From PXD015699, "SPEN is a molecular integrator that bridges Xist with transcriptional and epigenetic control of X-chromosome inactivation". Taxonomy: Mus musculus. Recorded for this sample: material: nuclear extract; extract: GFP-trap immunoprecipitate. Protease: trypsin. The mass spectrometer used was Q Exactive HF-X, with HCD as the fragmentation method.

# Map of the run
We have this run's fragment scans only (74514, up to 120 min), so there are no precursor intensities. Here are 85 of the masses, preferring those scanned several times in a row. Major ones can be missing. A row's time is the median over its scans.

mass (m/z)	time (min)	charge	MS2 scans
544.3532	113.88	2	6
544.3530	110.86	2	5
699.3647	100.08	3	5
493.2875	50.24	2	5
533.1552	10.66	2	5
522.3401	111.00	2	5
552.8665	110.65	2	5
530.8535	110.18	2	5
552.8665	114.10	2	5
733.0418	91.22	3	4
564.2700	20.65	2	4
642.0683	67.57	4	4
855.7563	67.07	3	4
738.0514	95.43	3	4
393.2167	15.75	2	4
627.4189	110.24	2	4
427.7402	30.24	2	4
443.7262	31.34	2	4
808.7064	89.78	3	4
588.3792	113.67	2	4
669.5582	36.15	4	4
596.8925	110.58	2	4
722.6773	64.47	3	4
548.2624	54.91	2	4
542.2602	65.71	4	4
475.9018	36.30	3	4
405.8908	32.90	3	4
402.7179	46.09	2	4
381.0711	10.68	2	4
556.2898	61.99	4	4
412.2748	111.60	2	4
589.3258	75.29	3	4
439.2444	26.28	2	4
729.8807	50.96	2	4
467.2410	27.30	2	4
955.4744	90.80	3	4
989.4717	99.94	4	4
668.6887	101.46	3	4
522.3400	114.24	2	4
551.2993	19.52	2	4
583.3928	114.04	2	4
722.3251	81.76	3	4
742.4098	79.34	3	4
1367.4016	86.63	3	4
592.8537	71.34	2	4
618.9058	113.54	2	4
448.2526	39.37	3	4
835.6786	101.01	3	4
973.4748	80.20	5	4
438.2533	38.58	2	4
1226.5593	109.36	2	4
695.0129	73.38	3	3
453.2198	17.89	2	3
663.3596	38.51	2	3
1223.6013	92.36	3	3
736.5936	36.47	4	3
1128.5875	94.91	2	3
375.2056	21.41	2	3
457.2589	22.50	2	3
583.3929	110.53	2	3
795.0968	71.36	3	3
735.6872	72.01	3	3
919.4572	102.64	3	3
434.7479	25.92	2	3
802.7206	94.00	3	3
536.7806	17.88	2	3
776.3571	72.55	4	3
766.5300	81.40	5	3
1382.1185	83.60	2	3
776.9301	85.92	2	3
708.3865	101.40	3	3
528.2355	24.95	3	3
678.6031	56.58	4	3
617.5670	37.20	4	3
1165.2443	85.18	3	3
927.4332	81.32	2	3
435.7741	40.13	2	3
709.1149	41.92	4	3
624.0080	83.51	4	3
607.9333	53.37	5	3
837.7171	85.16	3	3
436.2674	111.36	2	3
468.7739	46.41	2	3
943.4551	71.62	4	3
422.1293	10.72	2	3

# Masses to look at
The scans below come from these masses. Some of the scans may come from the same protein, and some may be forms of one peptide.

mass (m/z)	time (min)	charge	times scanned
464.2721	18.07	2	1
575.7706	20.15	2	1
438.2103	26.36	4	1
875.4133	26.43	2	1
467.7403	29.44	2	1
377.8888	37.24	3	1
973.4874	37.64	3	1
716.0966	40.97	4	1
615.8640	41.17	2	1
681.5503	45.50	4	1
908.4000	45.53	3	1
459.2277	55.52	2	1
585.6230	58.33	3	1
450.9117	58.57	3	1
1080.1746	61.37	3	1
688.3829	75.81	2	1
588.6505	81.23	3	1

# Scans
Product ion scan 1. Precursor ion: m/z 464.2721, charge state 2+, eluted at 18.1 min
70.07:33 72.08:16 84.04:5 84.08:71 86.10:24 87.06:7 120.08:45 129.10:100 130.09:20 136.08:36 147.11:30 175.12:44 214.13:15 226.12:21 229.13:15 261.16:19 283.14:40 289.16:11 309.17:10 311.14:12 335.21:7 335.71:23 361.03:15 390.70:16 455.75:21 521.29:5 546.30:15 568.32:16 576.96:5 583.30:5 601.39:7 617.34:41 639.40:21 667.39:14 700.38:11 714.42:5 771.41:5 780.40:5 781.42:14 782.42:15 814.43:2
Sequences that fit:
  GRPIGSVNK | 95%
Source protein: Transcription factor 20 (Tcf20, Q9EPQ8)
Fragment assignments: y1 = 147.11 | y2 = 261.16 | y7 = 714.42 | b2 = 214.13 | b6 = 568.32 | b7 = 667.39 | b8 = 781.42 | y1-H2O = 129.10 | y1-NH3 = 130.09 | a7 = 639.40 | immonium P = 70.07 | immonium V = 72.08 | immonium K-NH3 = 84.08 | immonium L/I = 86.10 | immonium N = 87.06

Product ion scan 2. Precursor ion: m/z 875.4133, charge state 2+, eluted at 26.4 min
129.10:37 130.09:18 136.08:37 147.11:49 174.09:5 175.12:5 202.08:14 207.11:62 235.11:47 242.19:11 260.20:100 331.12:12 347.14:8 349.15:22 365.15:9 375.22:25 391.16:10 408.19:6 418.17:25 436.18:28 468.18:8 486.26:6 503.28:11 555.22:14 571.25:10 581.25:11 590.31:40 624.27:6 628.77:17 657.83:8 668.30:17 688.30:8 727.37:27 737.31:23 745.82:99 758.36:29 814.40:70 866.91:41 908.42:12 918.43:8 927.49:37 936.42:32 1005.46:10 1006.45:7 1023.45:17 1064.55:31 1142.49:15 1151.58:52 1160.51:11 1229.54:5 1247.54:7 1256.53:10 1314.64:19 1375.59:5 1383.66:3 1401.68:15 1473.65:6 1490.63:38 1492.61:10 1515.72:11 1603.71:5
Sequences that fit:
  AYNSYSHLSHSQDIK | 99%
Source protein: Transcription factor 20 (Tcf20, Q9EPQ8)
Fragment assignments: y1 = 147.11 | y2 = 260.20 | y3 = 375.22 | y4 = 503.28 | y5 = 590.31 | y6 = 727.37 | y7 = 814.40 | y8 = 927.49 | y9 = 1064.55 | y10 = 1151.58 | y11 = 1314.64 | y11++ = 657.83 | y12 = 1401.68 | y13 = 1515.72 | y13++ = 758.36 | b2 = 235.11 | b3 = 349.15 | b4 = 436.18 | b8 = 936.42 | b9 = 1023.45 | b10 = 1160.51 | b11 = 1247.54 | b12 = 1375.59 | b12++ = 688.30 | b13 = 1490.63 | b13++ = 745.82 | b14 = 1603.71 | y1-H2O = 129.10 | y1-NH3 = 130.09 | y2-H2O = 242.19 | y4-NH3 = 486.26 | y12-H2O = 1383.66 | b4-H2O = 418.17 | b10-H2O = 1142.49 | b11-H2O = 1229.54 | b13-NH3++ = 737.31 | a2 = 207.11 | a4 = 408.19 | a8 = 908.42 | precursor-NH3++ = 866.91 | internal-NS-CO = 174.09 | internal-NS = 202.08 | internal-SQD = 331.12 | internal-YNS-H2O = 347.14 | internal-YNS = 365.15 | internal-HSQD = 468.18 | immonium Y = 136.08

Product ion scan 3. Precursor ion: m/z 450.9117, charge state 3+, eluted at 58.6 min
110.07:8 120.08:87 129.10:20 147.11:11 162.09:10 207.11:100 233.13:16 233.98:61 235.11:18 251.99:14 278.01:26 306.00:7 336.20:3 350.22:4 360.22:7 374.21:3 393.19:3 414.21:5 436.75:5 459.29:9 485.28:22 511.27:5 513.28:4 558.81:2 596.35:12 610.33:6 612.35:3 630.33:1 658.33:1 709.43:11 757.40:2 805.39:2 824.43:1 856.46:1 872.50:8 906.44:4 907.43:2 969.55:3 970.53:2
Sequences that fit:
  SFFPYIHVVNK | 99%
Source protein: Transcription factor 20 (Tcf20, Q9EPQ8)
Fragment assignments: y1 = 147.11 | y3 = 360.22 | y4 = 459.29 | y5 = 596.35 | y6 = 709.43 | y7 = 872.50 | y7++ = 436.75 | y8 = 969.55 | y8++ = 485.28 | y9++ = 558.81 | b2 = 235.11 | y1-H2O = 129.10 | a2 = 207.11 | internal-HVV = 336.20 | internal-IHV = 350.22 | internal-PYI = 374.21 | internal-YIH = 414.21 | internal-PYIH = 511.27 | internal-YIHV = 513.28 | internal-PYIHV = 610.33 | immonium H = 110.07 | immonium F = 120.08

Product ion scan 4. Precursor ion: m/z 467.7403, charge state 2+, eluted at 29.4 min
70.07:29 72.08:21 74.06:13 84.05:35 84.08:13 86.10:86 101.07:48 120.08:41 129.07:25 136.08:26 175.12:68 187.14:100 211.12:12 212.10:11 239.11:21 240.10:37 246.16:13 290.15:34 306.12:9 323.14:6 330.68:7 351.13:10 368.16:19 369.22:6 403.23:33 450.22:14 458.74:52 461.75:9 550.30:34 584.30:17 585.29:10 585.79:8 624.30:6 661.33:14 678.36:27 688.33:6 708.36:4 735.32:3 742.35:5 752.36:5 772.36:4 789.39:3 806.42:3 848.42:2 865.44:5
Sequences that fit:
  QQQFLDR | 99%
Source protein: Transcription factor 20 (Tcf20, Q9EPQ8)
Fragment assignments: y1 = 175.12 | y2 = 290.15 | y3 = 403.23 | y4 = 550.30 | y5 = 678.36 | y6 = 806.42 | y5-NH3 = 661.33 | y5-H2O++ = 330.68 | y6-NH3 = 789.39 | b2-H2O = 239.11 | b2-NH3 = 240.10 | b3-NH3 = 368.16 | b6-H2O = 742.35 | a1 = 101.07 | precursor-H2O++ = 458.74 | immonium Q-NH3 = 84.05 | immonium L/I = 86.10 | immonium F = 120.08

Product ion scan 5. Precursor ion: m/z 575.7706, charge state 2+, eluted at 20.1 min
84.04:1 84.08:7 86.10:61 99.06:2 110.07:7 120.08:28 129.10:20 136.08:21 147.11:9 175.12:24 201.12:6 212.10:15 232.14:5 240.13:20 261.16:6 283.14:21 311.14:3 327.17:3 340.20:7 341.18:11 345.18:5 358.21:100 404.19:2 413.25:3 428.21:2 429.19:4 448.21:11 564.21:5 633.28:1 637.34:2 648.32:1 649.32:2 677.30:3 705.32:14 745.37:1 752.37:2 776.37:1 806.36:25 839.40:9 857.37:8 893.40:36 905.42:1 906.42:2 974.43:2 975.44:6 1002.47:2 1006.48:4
Sequences that fit:
  GSLSTEQSERG | 99%
Source protein: Transcription factor 20 (Tcf20, Q9EPQ8)
Fragment assignments: y2 = 232.14 | y4 = 448.21 | y6 = 705.32 | y7 = 806.36 | y8 = 893.40 | y9 = 1006.48 | b4 = 345.18 | b3-H2O = 240.13 | b4-H2O = 327.17 | b5-H2O = 428.21 | immonium E-H2O = 84.04 | immonium L/I = 86.10
Probable co-eluting peptide: SREQMINDR, 2+, precursor 574.78. Ions: y1 = 175.12 | y3 = 404.19 | b6 = 745.37 | y6 = 776.37 | y7 = 905.42 | b8 = 974.43

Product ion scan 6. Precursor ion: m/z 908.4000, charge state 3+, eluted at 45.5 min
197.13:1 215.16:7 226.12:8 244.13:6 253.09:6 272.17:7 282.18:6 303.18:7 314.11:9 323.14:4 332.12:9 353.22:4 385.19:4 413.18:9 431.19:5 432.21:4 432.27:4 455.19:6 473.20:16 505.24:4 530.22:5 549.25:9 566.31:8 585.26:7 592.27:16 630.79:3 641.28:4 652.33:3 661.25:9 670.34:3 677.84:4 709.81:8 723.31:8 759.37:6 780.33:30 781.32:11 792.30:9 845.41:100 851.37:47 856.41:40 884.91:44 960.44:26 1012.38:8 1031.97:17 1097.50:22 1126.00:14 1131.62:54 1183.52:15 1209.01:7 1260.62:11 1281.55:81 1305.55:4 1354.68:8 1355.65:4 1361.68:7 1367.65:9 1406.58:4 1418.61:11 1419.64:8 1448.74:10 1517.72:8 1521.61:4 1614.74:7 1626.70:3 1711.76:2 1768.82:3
Sequences that fit:
  NDKDGMMYGPPVGTYHDPSTQEAGR | 99%
Source protein: Transcription factor 20 (Tcf20, Q9EPQ8)
Fragment assignments: y3 = 303.18 | y8 = 845.41 | y9 = 960.44 | y10 = 1097.50 | y10++ = 549.25 | y11++ = 630.79 | y13 = 1418.61 | y13++ = 709.81 | y15 = 1614.74 | y16++ = 856.41 | y17 = 1768.82 | y17++ = 884.91 | y19++ = 1031.97 | y21++ = 1126.00 | y22++ = 1183.52 | b4 = 473.20 | b5 = 530.22 | b6 = 661.25 | b7 = 792.30 | b9 = 1012.38 | b12 = 1305.55 | b15 = 1626.70 | b4-H2O = 455.19 | b14-H2O++ = 723.31 | internal-PV = 197.13 | internal-DK = 244.13 | internal-HD = 253.09

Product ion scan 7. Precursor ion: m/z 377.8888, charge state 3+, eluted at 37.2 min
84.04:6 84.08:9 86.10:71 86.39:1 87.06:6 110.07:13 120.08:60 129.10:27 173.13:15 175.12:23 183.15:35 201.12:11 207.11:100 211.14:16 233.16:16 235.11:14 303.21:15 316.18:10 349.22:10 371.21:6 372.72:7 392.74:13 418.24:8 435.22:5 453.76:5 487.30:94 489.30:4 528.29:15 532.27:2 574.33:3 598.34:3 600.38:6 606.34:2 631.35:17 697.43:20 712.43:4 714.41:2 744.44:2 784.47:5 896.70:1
Sequences that fit:
  SFISPIPSKR | 99%
Source protein: Transcription factor 20 (Tcf20, Q9EPQ8)
Fragment assignments: y1 = 175.12 | y2 = 303.21 | y4 = 487.30 | y5 = 600.38 | y6 = 697.43 | y6++ = 349.22 | y7 = 784.47 | y7++ = 392.74 | b2 = 235.11 | b4 = 435.22 | b5 = 532.27 | a2 = 207.11 | internal-IS-CO = 173.13 | internal-PI-CO = 183.15 | internal-IS = 201.12 | internal-PI = 211.14 | immonium K-NH3 = 84.08 | immonium L/I = 86.10 | immonium F = 120.08

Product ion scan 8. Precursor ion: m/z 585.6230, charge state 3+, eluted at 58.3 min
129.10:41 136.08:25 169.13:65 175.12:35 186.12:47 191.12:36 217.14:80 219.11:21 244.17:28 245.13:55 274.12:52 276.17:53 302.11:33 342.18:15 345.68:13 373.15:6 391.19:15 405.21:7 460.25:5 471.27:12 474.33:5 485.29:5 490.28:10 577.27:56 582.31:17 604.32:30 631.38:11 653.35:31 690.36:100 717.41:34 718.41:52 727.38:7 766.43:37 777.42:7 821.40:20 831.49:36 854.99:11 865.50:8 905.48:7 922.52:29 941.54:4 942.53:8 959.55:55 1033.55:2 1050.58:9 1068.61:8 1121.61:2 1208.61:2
Sequences that fit:
  DWASSSAQGVIAAAQHR | 99%
Source protein: Transcription factor 20 (Tcf20, Q9EPQ8)
Fragment assignments: y1 = 175.12 | y5 = 582.31 | y6 = 653.35 | y7 = 766.43 | y8 = 865.50 | y9 = 922.52 | y10 = 1050.58 | y11 = 1121.61 | y15++ = 727.38 | b2 = 302.11 | b3 = 373.15 | y10-NH3 = 1033.55 | a2 = 274.12 | internal-AAAQ = 342.18

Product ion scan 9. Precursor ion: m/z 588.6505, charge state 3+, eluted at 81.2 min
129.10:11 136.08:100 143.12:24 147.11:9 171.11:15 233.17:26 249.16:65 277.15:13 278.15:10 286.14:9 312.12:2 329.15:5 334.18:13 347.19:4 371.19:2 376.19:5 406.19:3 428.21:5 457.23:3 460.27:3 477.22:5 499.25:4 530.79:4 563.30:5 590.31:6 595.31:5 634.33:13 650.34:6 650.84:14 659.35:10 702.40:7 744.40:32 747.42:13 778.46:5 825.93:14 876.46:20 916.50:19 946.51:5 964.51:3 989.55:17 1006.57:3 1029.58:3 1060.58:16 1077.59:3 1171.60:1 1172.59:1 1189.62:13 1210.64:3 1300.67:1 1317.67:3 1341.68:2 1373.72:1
Sequences that fit:
  LYGLQEALEIAREMK | 99%
Source protein: Transcription factor 20 (Tcf20, Q9EPQ8)
Fragment assignments: y1 = 147.11 | y2 = 278.15 | y4 = 563.30 | y5 = 634.33 | y6 = 747.42 | y7 = 876.46 | y8 = 989.55 | y9 = 1060.58 | y9++ = 530.79 | y10 = 1189.62 | y10++ = 595.31 | y11 = 1317.67 | y11++ = 659.35 | y13++ = 744.40 | y14++ = 825.93 | b2 = 277.15 | b3 = 334.18 | y1-H2O = 129.10 | y10-NH3 = 1172.59 | y11-NH3 = 1300.67 | y11-H2O++ = 650.34 | y11-NH3++ = 650.84 | a2 = 249.16 | internal-GL-CO = 143.12 | internal-GL = 171.11 | internal-QEA = 329.15 | internal-LQE = 371.19 | internal-GLQE = 428.21 | immonium Y = 136.08

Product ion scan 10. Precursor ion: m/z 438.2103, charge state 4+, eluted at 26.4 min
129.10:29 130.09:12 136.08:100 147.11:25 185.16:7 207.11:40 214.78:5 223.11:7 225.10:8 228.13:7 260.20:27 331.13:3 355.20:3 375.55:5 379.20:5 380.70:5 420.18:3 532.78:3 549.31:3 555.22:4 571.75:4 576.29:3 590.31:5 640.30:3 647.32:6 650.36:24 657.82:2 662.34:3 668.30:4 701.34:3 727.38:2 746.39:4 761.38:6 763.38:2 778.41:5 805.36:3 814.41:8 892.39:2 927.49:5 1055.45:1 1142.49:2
The same neutral mass as scan 2, in a different charge state and at about the same time. Recurring here: scan 2's y1, y2, y5, y6, y7, y8 and y11++.
Sequences that fit:
  AYNSYSHLSHSQDIK | 99%
Source protein: Transcription factor 20 (Tcf20, Q9EPQ8)
Fragment assignments: y1 = 147.11 | y2 = 260.20 | y5 = 590.31 | y6 = 727.38 | y7 = 814.41 | y8 = 927.49 | y9++ = 532.78 | y10++ = 576.29 | y11++ = 657.82 | y12++ = 701.34 | y1-H2O = 129.10 | y1-NH3 = 130.09 | a2 = 207.11 | internal-SH = 225.10 | internal-SQD = 331.13 | immonium Y = 136.08

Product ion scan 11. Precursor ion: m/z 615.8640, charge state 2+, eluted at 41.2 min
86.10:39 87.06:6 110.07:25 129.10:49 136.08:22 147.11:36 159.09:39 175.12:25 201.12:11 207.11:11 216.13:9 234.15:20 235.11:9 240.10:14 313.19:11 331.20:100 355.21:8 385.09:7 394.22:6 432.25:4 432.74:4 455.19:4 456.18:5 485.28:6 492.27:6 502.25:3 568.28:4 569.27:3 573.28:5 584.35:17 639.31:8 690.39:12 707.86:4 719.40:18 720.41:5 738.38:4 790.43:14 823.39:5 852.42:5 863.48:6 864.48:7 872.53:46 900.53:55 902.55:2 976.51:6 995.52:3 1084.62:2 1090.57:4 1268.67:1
Sequences that fit:
  VRSFISPIPSK | 98%
Source protein: Transcription factor 20 (Tcf20, Q9EPQ8)
Fragment assignments: y1 = 147.11 | y2 = 234.15 | y3 = 331.20 | b6 = 690.39 | b7++ = 394.22 | b8 = 900.53 | b10 = 1084.62 | y1-H2O = 129.10 | y2-H2O = 216.13 | y3-H2O = 313.19 | a8 = 872.53 | internal-IS = 201.12 | internal-SF-CO = 207.11 | internal-SF = 235.11 | immonium L/I = 86.10
Probable co-eluting peptide: QQTDIAVNWAGGLHHAK, 3+, precursor 615.98. Ions: y3 = 355.21 | y4 = 492.27 | y7 = 719.40 | y8 = 790.43 | y9 = 976.51

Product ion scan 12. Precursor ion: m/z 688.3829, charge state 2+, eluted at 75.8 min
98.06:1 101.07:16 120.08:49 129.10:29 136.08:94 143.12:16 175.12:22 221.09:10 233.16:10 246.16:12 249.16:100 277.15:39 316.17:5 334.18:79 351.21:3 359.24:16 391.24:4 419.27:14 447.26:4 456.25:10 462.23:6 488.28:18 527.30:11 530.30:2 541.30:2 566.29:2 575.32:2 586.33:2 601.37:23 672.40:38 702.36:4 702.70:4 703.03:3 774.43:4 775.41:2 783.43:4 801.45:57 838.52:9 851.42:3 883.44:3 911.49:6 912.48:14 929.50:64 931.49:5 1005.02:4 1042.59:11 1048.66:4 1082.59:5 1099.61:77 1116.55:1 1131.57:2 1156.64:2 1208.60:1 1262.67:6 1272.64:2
Relative to scan 9, this peptide measures about 388.18 Da lighter. Recurring here: scan 9's b2 and b3. Shifted by that mass: that scan's y4 to 175.12 (y1 here), y5 to 246.16 (y2 here), y6 to 359.24 (y3 here), y7 to 488.28 (y4 here), y8 to 601.37 (y5 here).
Sequences that fit:
  LYGLQEALEIAR | 99%
Source protein: Transcription factor 20 (Tcf20, Q9EPQ8)
Fragment assignments: y1 = 175.12 | y2 = 246.16 | y3 = 359.24 | y4 = 488.28 | y5 = 601.37 | y6 = 672.40 | y7 = 801.45 | y8 = 929.50 | y9 = 1042.59 | y10 = 1099.61 | y11 = 1262.67 | b2 = 277.15 | b3 = 334.18 | b4 = 447.26 | b5 = 575.32 | y7-H2O = 783.43 | y8-H2O = 911.49 | y8-NH3 = 912.48 | y8-H2O++ = 456.25 | y10-NH3 = 1082.59 | y10-H2O++ = 541.30 | b3-H2O = 316.17 | a2 = 249.16 | a4 = 419.27 | internal-YG = 221.09 | internal-YGLQ = 462.23 | immonium Q = 101.07 | immonium Y = 136.08

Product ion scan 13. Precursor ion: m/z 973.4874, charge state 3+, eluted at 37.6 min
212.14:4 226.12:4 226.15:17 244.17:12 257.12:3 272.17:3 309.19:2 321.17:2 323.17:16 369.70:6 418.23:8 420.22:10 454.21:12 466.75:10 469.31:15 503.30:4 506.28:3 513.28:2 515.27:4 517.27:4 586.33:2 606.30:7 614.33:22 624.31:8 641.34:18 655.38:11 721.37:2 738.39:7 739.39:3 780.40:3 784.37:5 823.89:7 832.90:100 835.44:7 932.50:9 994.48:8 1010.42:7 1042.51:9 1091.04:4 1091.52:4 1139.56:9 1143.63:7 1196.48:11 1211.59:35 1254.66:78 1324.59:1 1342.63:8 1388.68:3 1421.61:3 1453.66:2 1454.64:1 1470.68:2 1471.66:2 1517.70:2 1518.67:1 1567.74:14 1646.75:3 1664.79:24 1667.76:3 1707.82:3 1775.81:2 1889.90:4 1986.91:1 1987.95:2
Sequences that fit:
  KQQQQPPPPPQPPQMPEGSADGEPKPK | 99%
Source protein: Transcription factor 20 (Tcf20, Q9EPQ8)
Fragment assignments: y2 = 244.17 | y4 = 469.31 | y6 = 655.38 | y12 = 1211.59 | y12++ = 606.30 | y13 = 1342.63 | y14 = 1470.68 | y15 = 1567.74 | y15++ = 784.37 | y16 = 1664.79 | y16++ = 832.90 | y18 = 1889.90 | y20++ = 1042.51 | y21++ = 1091.04 | y22++ = 1139.56 | b4 = 513.28 | b5 = 641.34 | b5++ = 321.17 | b6 = 738.39 | b6++ = 369.70 | b7 = 835.44 | b7++ = 418.23 | b8 = 932.50 | b8++ = 466.75 | b9++ = 515.27 | b11 = 1254.66 | y2-H2O = 226.15 | y14-NH3 = 1453.66 | y16-H2O++ = 823.89 | b5-NH3 = 624.31 | b6-NH3 = 721.37 | b14-NH3++ = 780.40 | internal-QP = 226.12 | internal-QQ = 257.12 | internal-QPP = 323.17 | internal-QPPP = 420.22 | internal-PPQM = 454.21 | internal-PPPPQ = 517.27 | internal-PPPPPQ = 614.33

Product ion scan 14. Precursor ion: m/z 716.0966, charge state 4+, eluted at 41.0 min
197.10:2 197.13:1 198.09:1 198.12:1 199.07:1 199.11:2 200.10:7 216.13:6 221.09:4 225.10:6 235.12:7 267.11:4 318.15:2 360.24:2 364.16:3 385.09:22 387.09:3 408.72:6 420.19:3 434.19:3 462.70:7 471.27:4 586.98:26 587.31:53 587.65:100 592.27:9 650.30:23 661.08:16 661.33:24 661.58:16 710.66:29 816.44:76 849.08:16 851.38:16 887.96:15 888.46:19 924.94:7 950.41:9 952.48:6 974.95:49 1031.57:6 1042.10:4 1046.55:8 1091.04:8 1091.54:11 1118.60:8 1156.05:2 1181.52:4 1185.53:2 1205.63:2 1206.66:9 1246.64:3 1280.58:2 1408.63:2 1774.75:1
Sequences that fit:
  YGPPHEPDGHGLAESAQSSKPSNVMLR | 90%
Source protein: Transcription factor 20 (Tcf20, Q9EPQ8)
Fragment assignments: y7 = 816.44 | y7++ = 408.72 | y9 = 1031.57 | y10 = 1118.60 | y17++ = 887.96 | y21++ = 1091.04 | y25++++ = 661.08 | b2 = 221.09 | b3 = 318.15 | b9 = 950.41 | internal-PHE = 364.16 | y25++++ 13C = 661.33 | y25++++ 13C2 = 661.58 | y17++ 13C = 888.46 | y21++ 13C = 1091.54

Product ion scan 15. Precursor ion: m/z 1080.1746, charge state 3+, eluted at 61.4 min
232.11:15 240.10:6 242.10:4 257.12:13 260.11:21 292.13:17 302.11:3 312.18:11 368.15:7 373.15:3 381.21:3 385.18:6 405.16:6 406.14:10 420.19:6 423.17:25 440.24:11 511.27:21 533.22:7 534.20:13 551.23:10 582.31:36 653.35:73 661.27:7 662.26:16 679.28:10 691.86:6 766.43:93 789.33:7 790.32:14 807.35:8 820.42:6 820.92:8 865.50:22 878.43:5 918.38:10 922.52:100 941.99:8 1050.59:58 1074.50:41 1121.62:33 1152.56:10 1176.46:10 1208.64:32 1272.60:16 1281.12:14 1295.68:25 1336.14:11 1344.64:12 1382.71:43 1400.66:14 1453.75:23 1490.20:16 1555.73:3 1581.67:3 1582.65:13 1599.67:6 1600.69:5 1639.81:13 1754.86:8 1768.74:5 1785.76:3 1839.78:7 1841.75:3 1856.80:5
Against scan 8, the neutral mass is about 1483.65 Da heavier. Recurring here: scan 8's y5, y6, y7, y8, y9, y10 and y11. Moved by the same mass: that scan's b2 to 1785.76 (b13 here), b3 to 1856.80 (b14 here).
Sequences that fit:
  QMYQQQQEEYKDWASSSAQGVIAAAQHR | 99%
Source protein: Transcription factor 20 (Tcf20, Q9EPQ8)
Fragment assignments: y2 = 312.18 | y3 = 440.24 | y4 = 511.27 | y5 = 582.31 | y6 = 653.35 | y7 = 766.43 | y8 = 865.50 | y9 = 922.52 | y10 = 1050.59 | y11 = 1121.62 | y12 = 1208.64 | y13 = 1295.68 | y14 = 1382.71 | y14++ = 691.86 | y15 = 1453.75 | y16 = 1639.81 | y16++ = 820.42 | y17 = 1754.86 | y18++ = 941.99 | y21++ = 1152.56 | y24++ = 1344.64 | y26++ = 1490.20 | y27++ = 1555.73 | b2 = 260.11 | b3 = 423.17 | b4 = 551.23 | b5 = 679.28 | b6 = 807.35 | b12 = 1599.67 | b13 = 1785.76 | b14 = 1856.80 | y24-NH3++ = 1336.14 | b2-H2O = 242.10 | b3-H2O = 405.16 | b3-NH3 = 406.14 | b4-H2O = 533.22 | b4-NH3 = 534.20 | b5-H2O = 661.27 | b5-NH3 = 662.26 | b6-H2O = 789.33 | b6-NH3 = 790.32 | b7-NH3 = 918.38 | b9-NH3 = 1176.46 | b12-H2O = 1581.67 | b12-NH3 = 1582.65 | b13-NH3 = 1768.74 | b14-NH3 = 1839.78 | a2 = 232.11 | precursor-NH3+++ = 1074.50 | internal-QQ = 257.12 | internal-YQ = 292.13 | internal-DW = 302.11 | internal-DWA = 373.15 | internal-QQQ = 385.18 | internal-YQQ = 420.19 | y16++ 13C = 820.92

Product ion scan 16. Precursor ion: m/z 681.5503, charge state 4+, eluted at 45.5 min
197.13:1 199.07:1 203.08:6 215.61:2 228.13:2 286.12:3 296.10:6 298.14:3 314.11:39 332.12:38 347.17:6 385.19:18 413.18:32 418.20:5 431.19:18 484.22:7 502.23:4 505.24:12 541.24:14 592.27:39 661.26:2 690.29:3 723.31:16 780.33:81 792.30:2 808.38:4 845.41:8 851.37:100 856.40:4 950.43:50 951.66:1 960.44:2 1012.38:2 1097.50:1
The same neutral mass as scan 6, in a different charge state and at about the same time. Shared peaks include scan 6's b6, b7, b9, y8, y9, y10 and y16++.
Sequences that fit:
  NDKDGMMYGPPVGTYHDPSTQEAGR | 90%
Source protein: Transcription factor 20 (Tcf20, Q9EPQ8)
Fragment assignments: y8 = 845.41 | y9 = 960.44 | y10 = 1097.50 | y16++ = 856.40 | b6 = 661.26 | b7 = 792.30 | b9 = 1012.38 | b14-H2O++ = 723.31

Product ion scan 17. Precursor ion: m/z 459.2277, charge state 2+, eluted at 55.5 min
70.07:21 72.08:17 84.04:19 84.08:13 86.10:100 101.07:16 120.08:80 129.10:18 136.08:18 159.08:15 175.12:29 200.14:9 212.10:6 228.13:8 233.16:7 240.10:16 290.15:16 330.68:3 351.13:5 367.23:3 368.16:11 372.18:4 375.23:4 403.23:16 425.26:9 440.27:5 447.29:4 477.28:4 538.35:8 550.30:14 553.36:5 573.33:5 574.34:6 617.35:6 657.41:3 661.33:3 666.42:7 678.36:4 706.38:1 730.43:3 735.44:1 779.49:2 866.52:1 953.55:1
Relative to scan 4, the neutral mass is about 17.03 Da lighter. Shared peaks include scan 4's y1, y2, y3, y4 and y5.
Sequences that fit:
  [-17.0265]-QQQFLDR | 99%
Source protein: Transcription factor 20 (Tcf20, Q9EPQ8)
Fragment assignments: y1 = 175.12 | y2 = 290.15 | y3 = 403.23 | y4 = 550.30 | y5 = 678.36 | b2 = 240.10 | b3 = 368.16 | y5-NH3 = 661.33 | y5-H2O++ = 330.68 | b3-NH3 = 351.13 | a1 = 84.04 | a2 = 212.10 | immonium L/I = 86.10 | immonium Q = 101.07 | immonium F = 120.08

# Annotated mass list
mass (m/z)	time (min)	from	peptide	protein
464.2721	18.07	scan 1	GRPIGSVNK	Tcf20
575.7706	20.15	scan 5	GSLSTEQSERG	Tcf20
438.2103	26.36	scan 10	AYNSYSHLSHSQDIK	Tcf20
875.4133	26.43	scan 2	AYNSYSHLSHSQDIK	Tcf20
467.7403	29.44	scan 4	QQQFLDR	Tcf20
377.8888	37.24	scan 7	SFISPIPSKR	Tcf20
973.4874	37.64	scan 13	KQQQQPPPPPQPPQMPEGSADGEPKPK	Tcf20
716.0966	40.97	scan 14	YGPPHEPDGHGLAESAQSSKPSNVMLR	Tcf20
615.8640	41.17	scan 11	VRSFISPIPSK	Tcf20
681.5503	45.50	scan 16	NDKDGMMYGPPVGTYHDPSTQEAGR	Tcf20
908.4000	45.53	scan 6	NDKDGMMYGPPVGTYHDPSTQEAGR	Tcf20
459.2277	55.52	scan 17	[-17.0265]-QQQFLDR	Tcf20
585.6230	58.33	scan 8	DWASSSAQGVIAAAQHR	Tcf20
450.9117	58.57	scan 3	SFFPYIHVVNK	Tcf20
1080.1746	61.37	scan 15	QMYQQQQEEYKDWASSSAQGVIAAAQHR	Tcf20
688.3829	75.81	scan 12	LYGLQEALEIAR	Tcf20
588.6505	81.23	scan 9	LYGLQEALEIAREMK	Tcf20

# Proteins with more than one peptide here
- Scans 1, 2, 3, 4, 5, 6, 7, 8, 9, 10, 11, 12, 13, 14, 15, 16 and 17: 14 peptides of Transcription factor 20 (Tcf20, Q9EPQ8). These scans cover residues 1116-1143, 1153-1159, 1166-1190, 1240-1266, 1285-1296, 1323-1337, 1569-1577, 1580-1606, 1658-1668, 1899-1913 and 1977-1987 of its 1987 residues.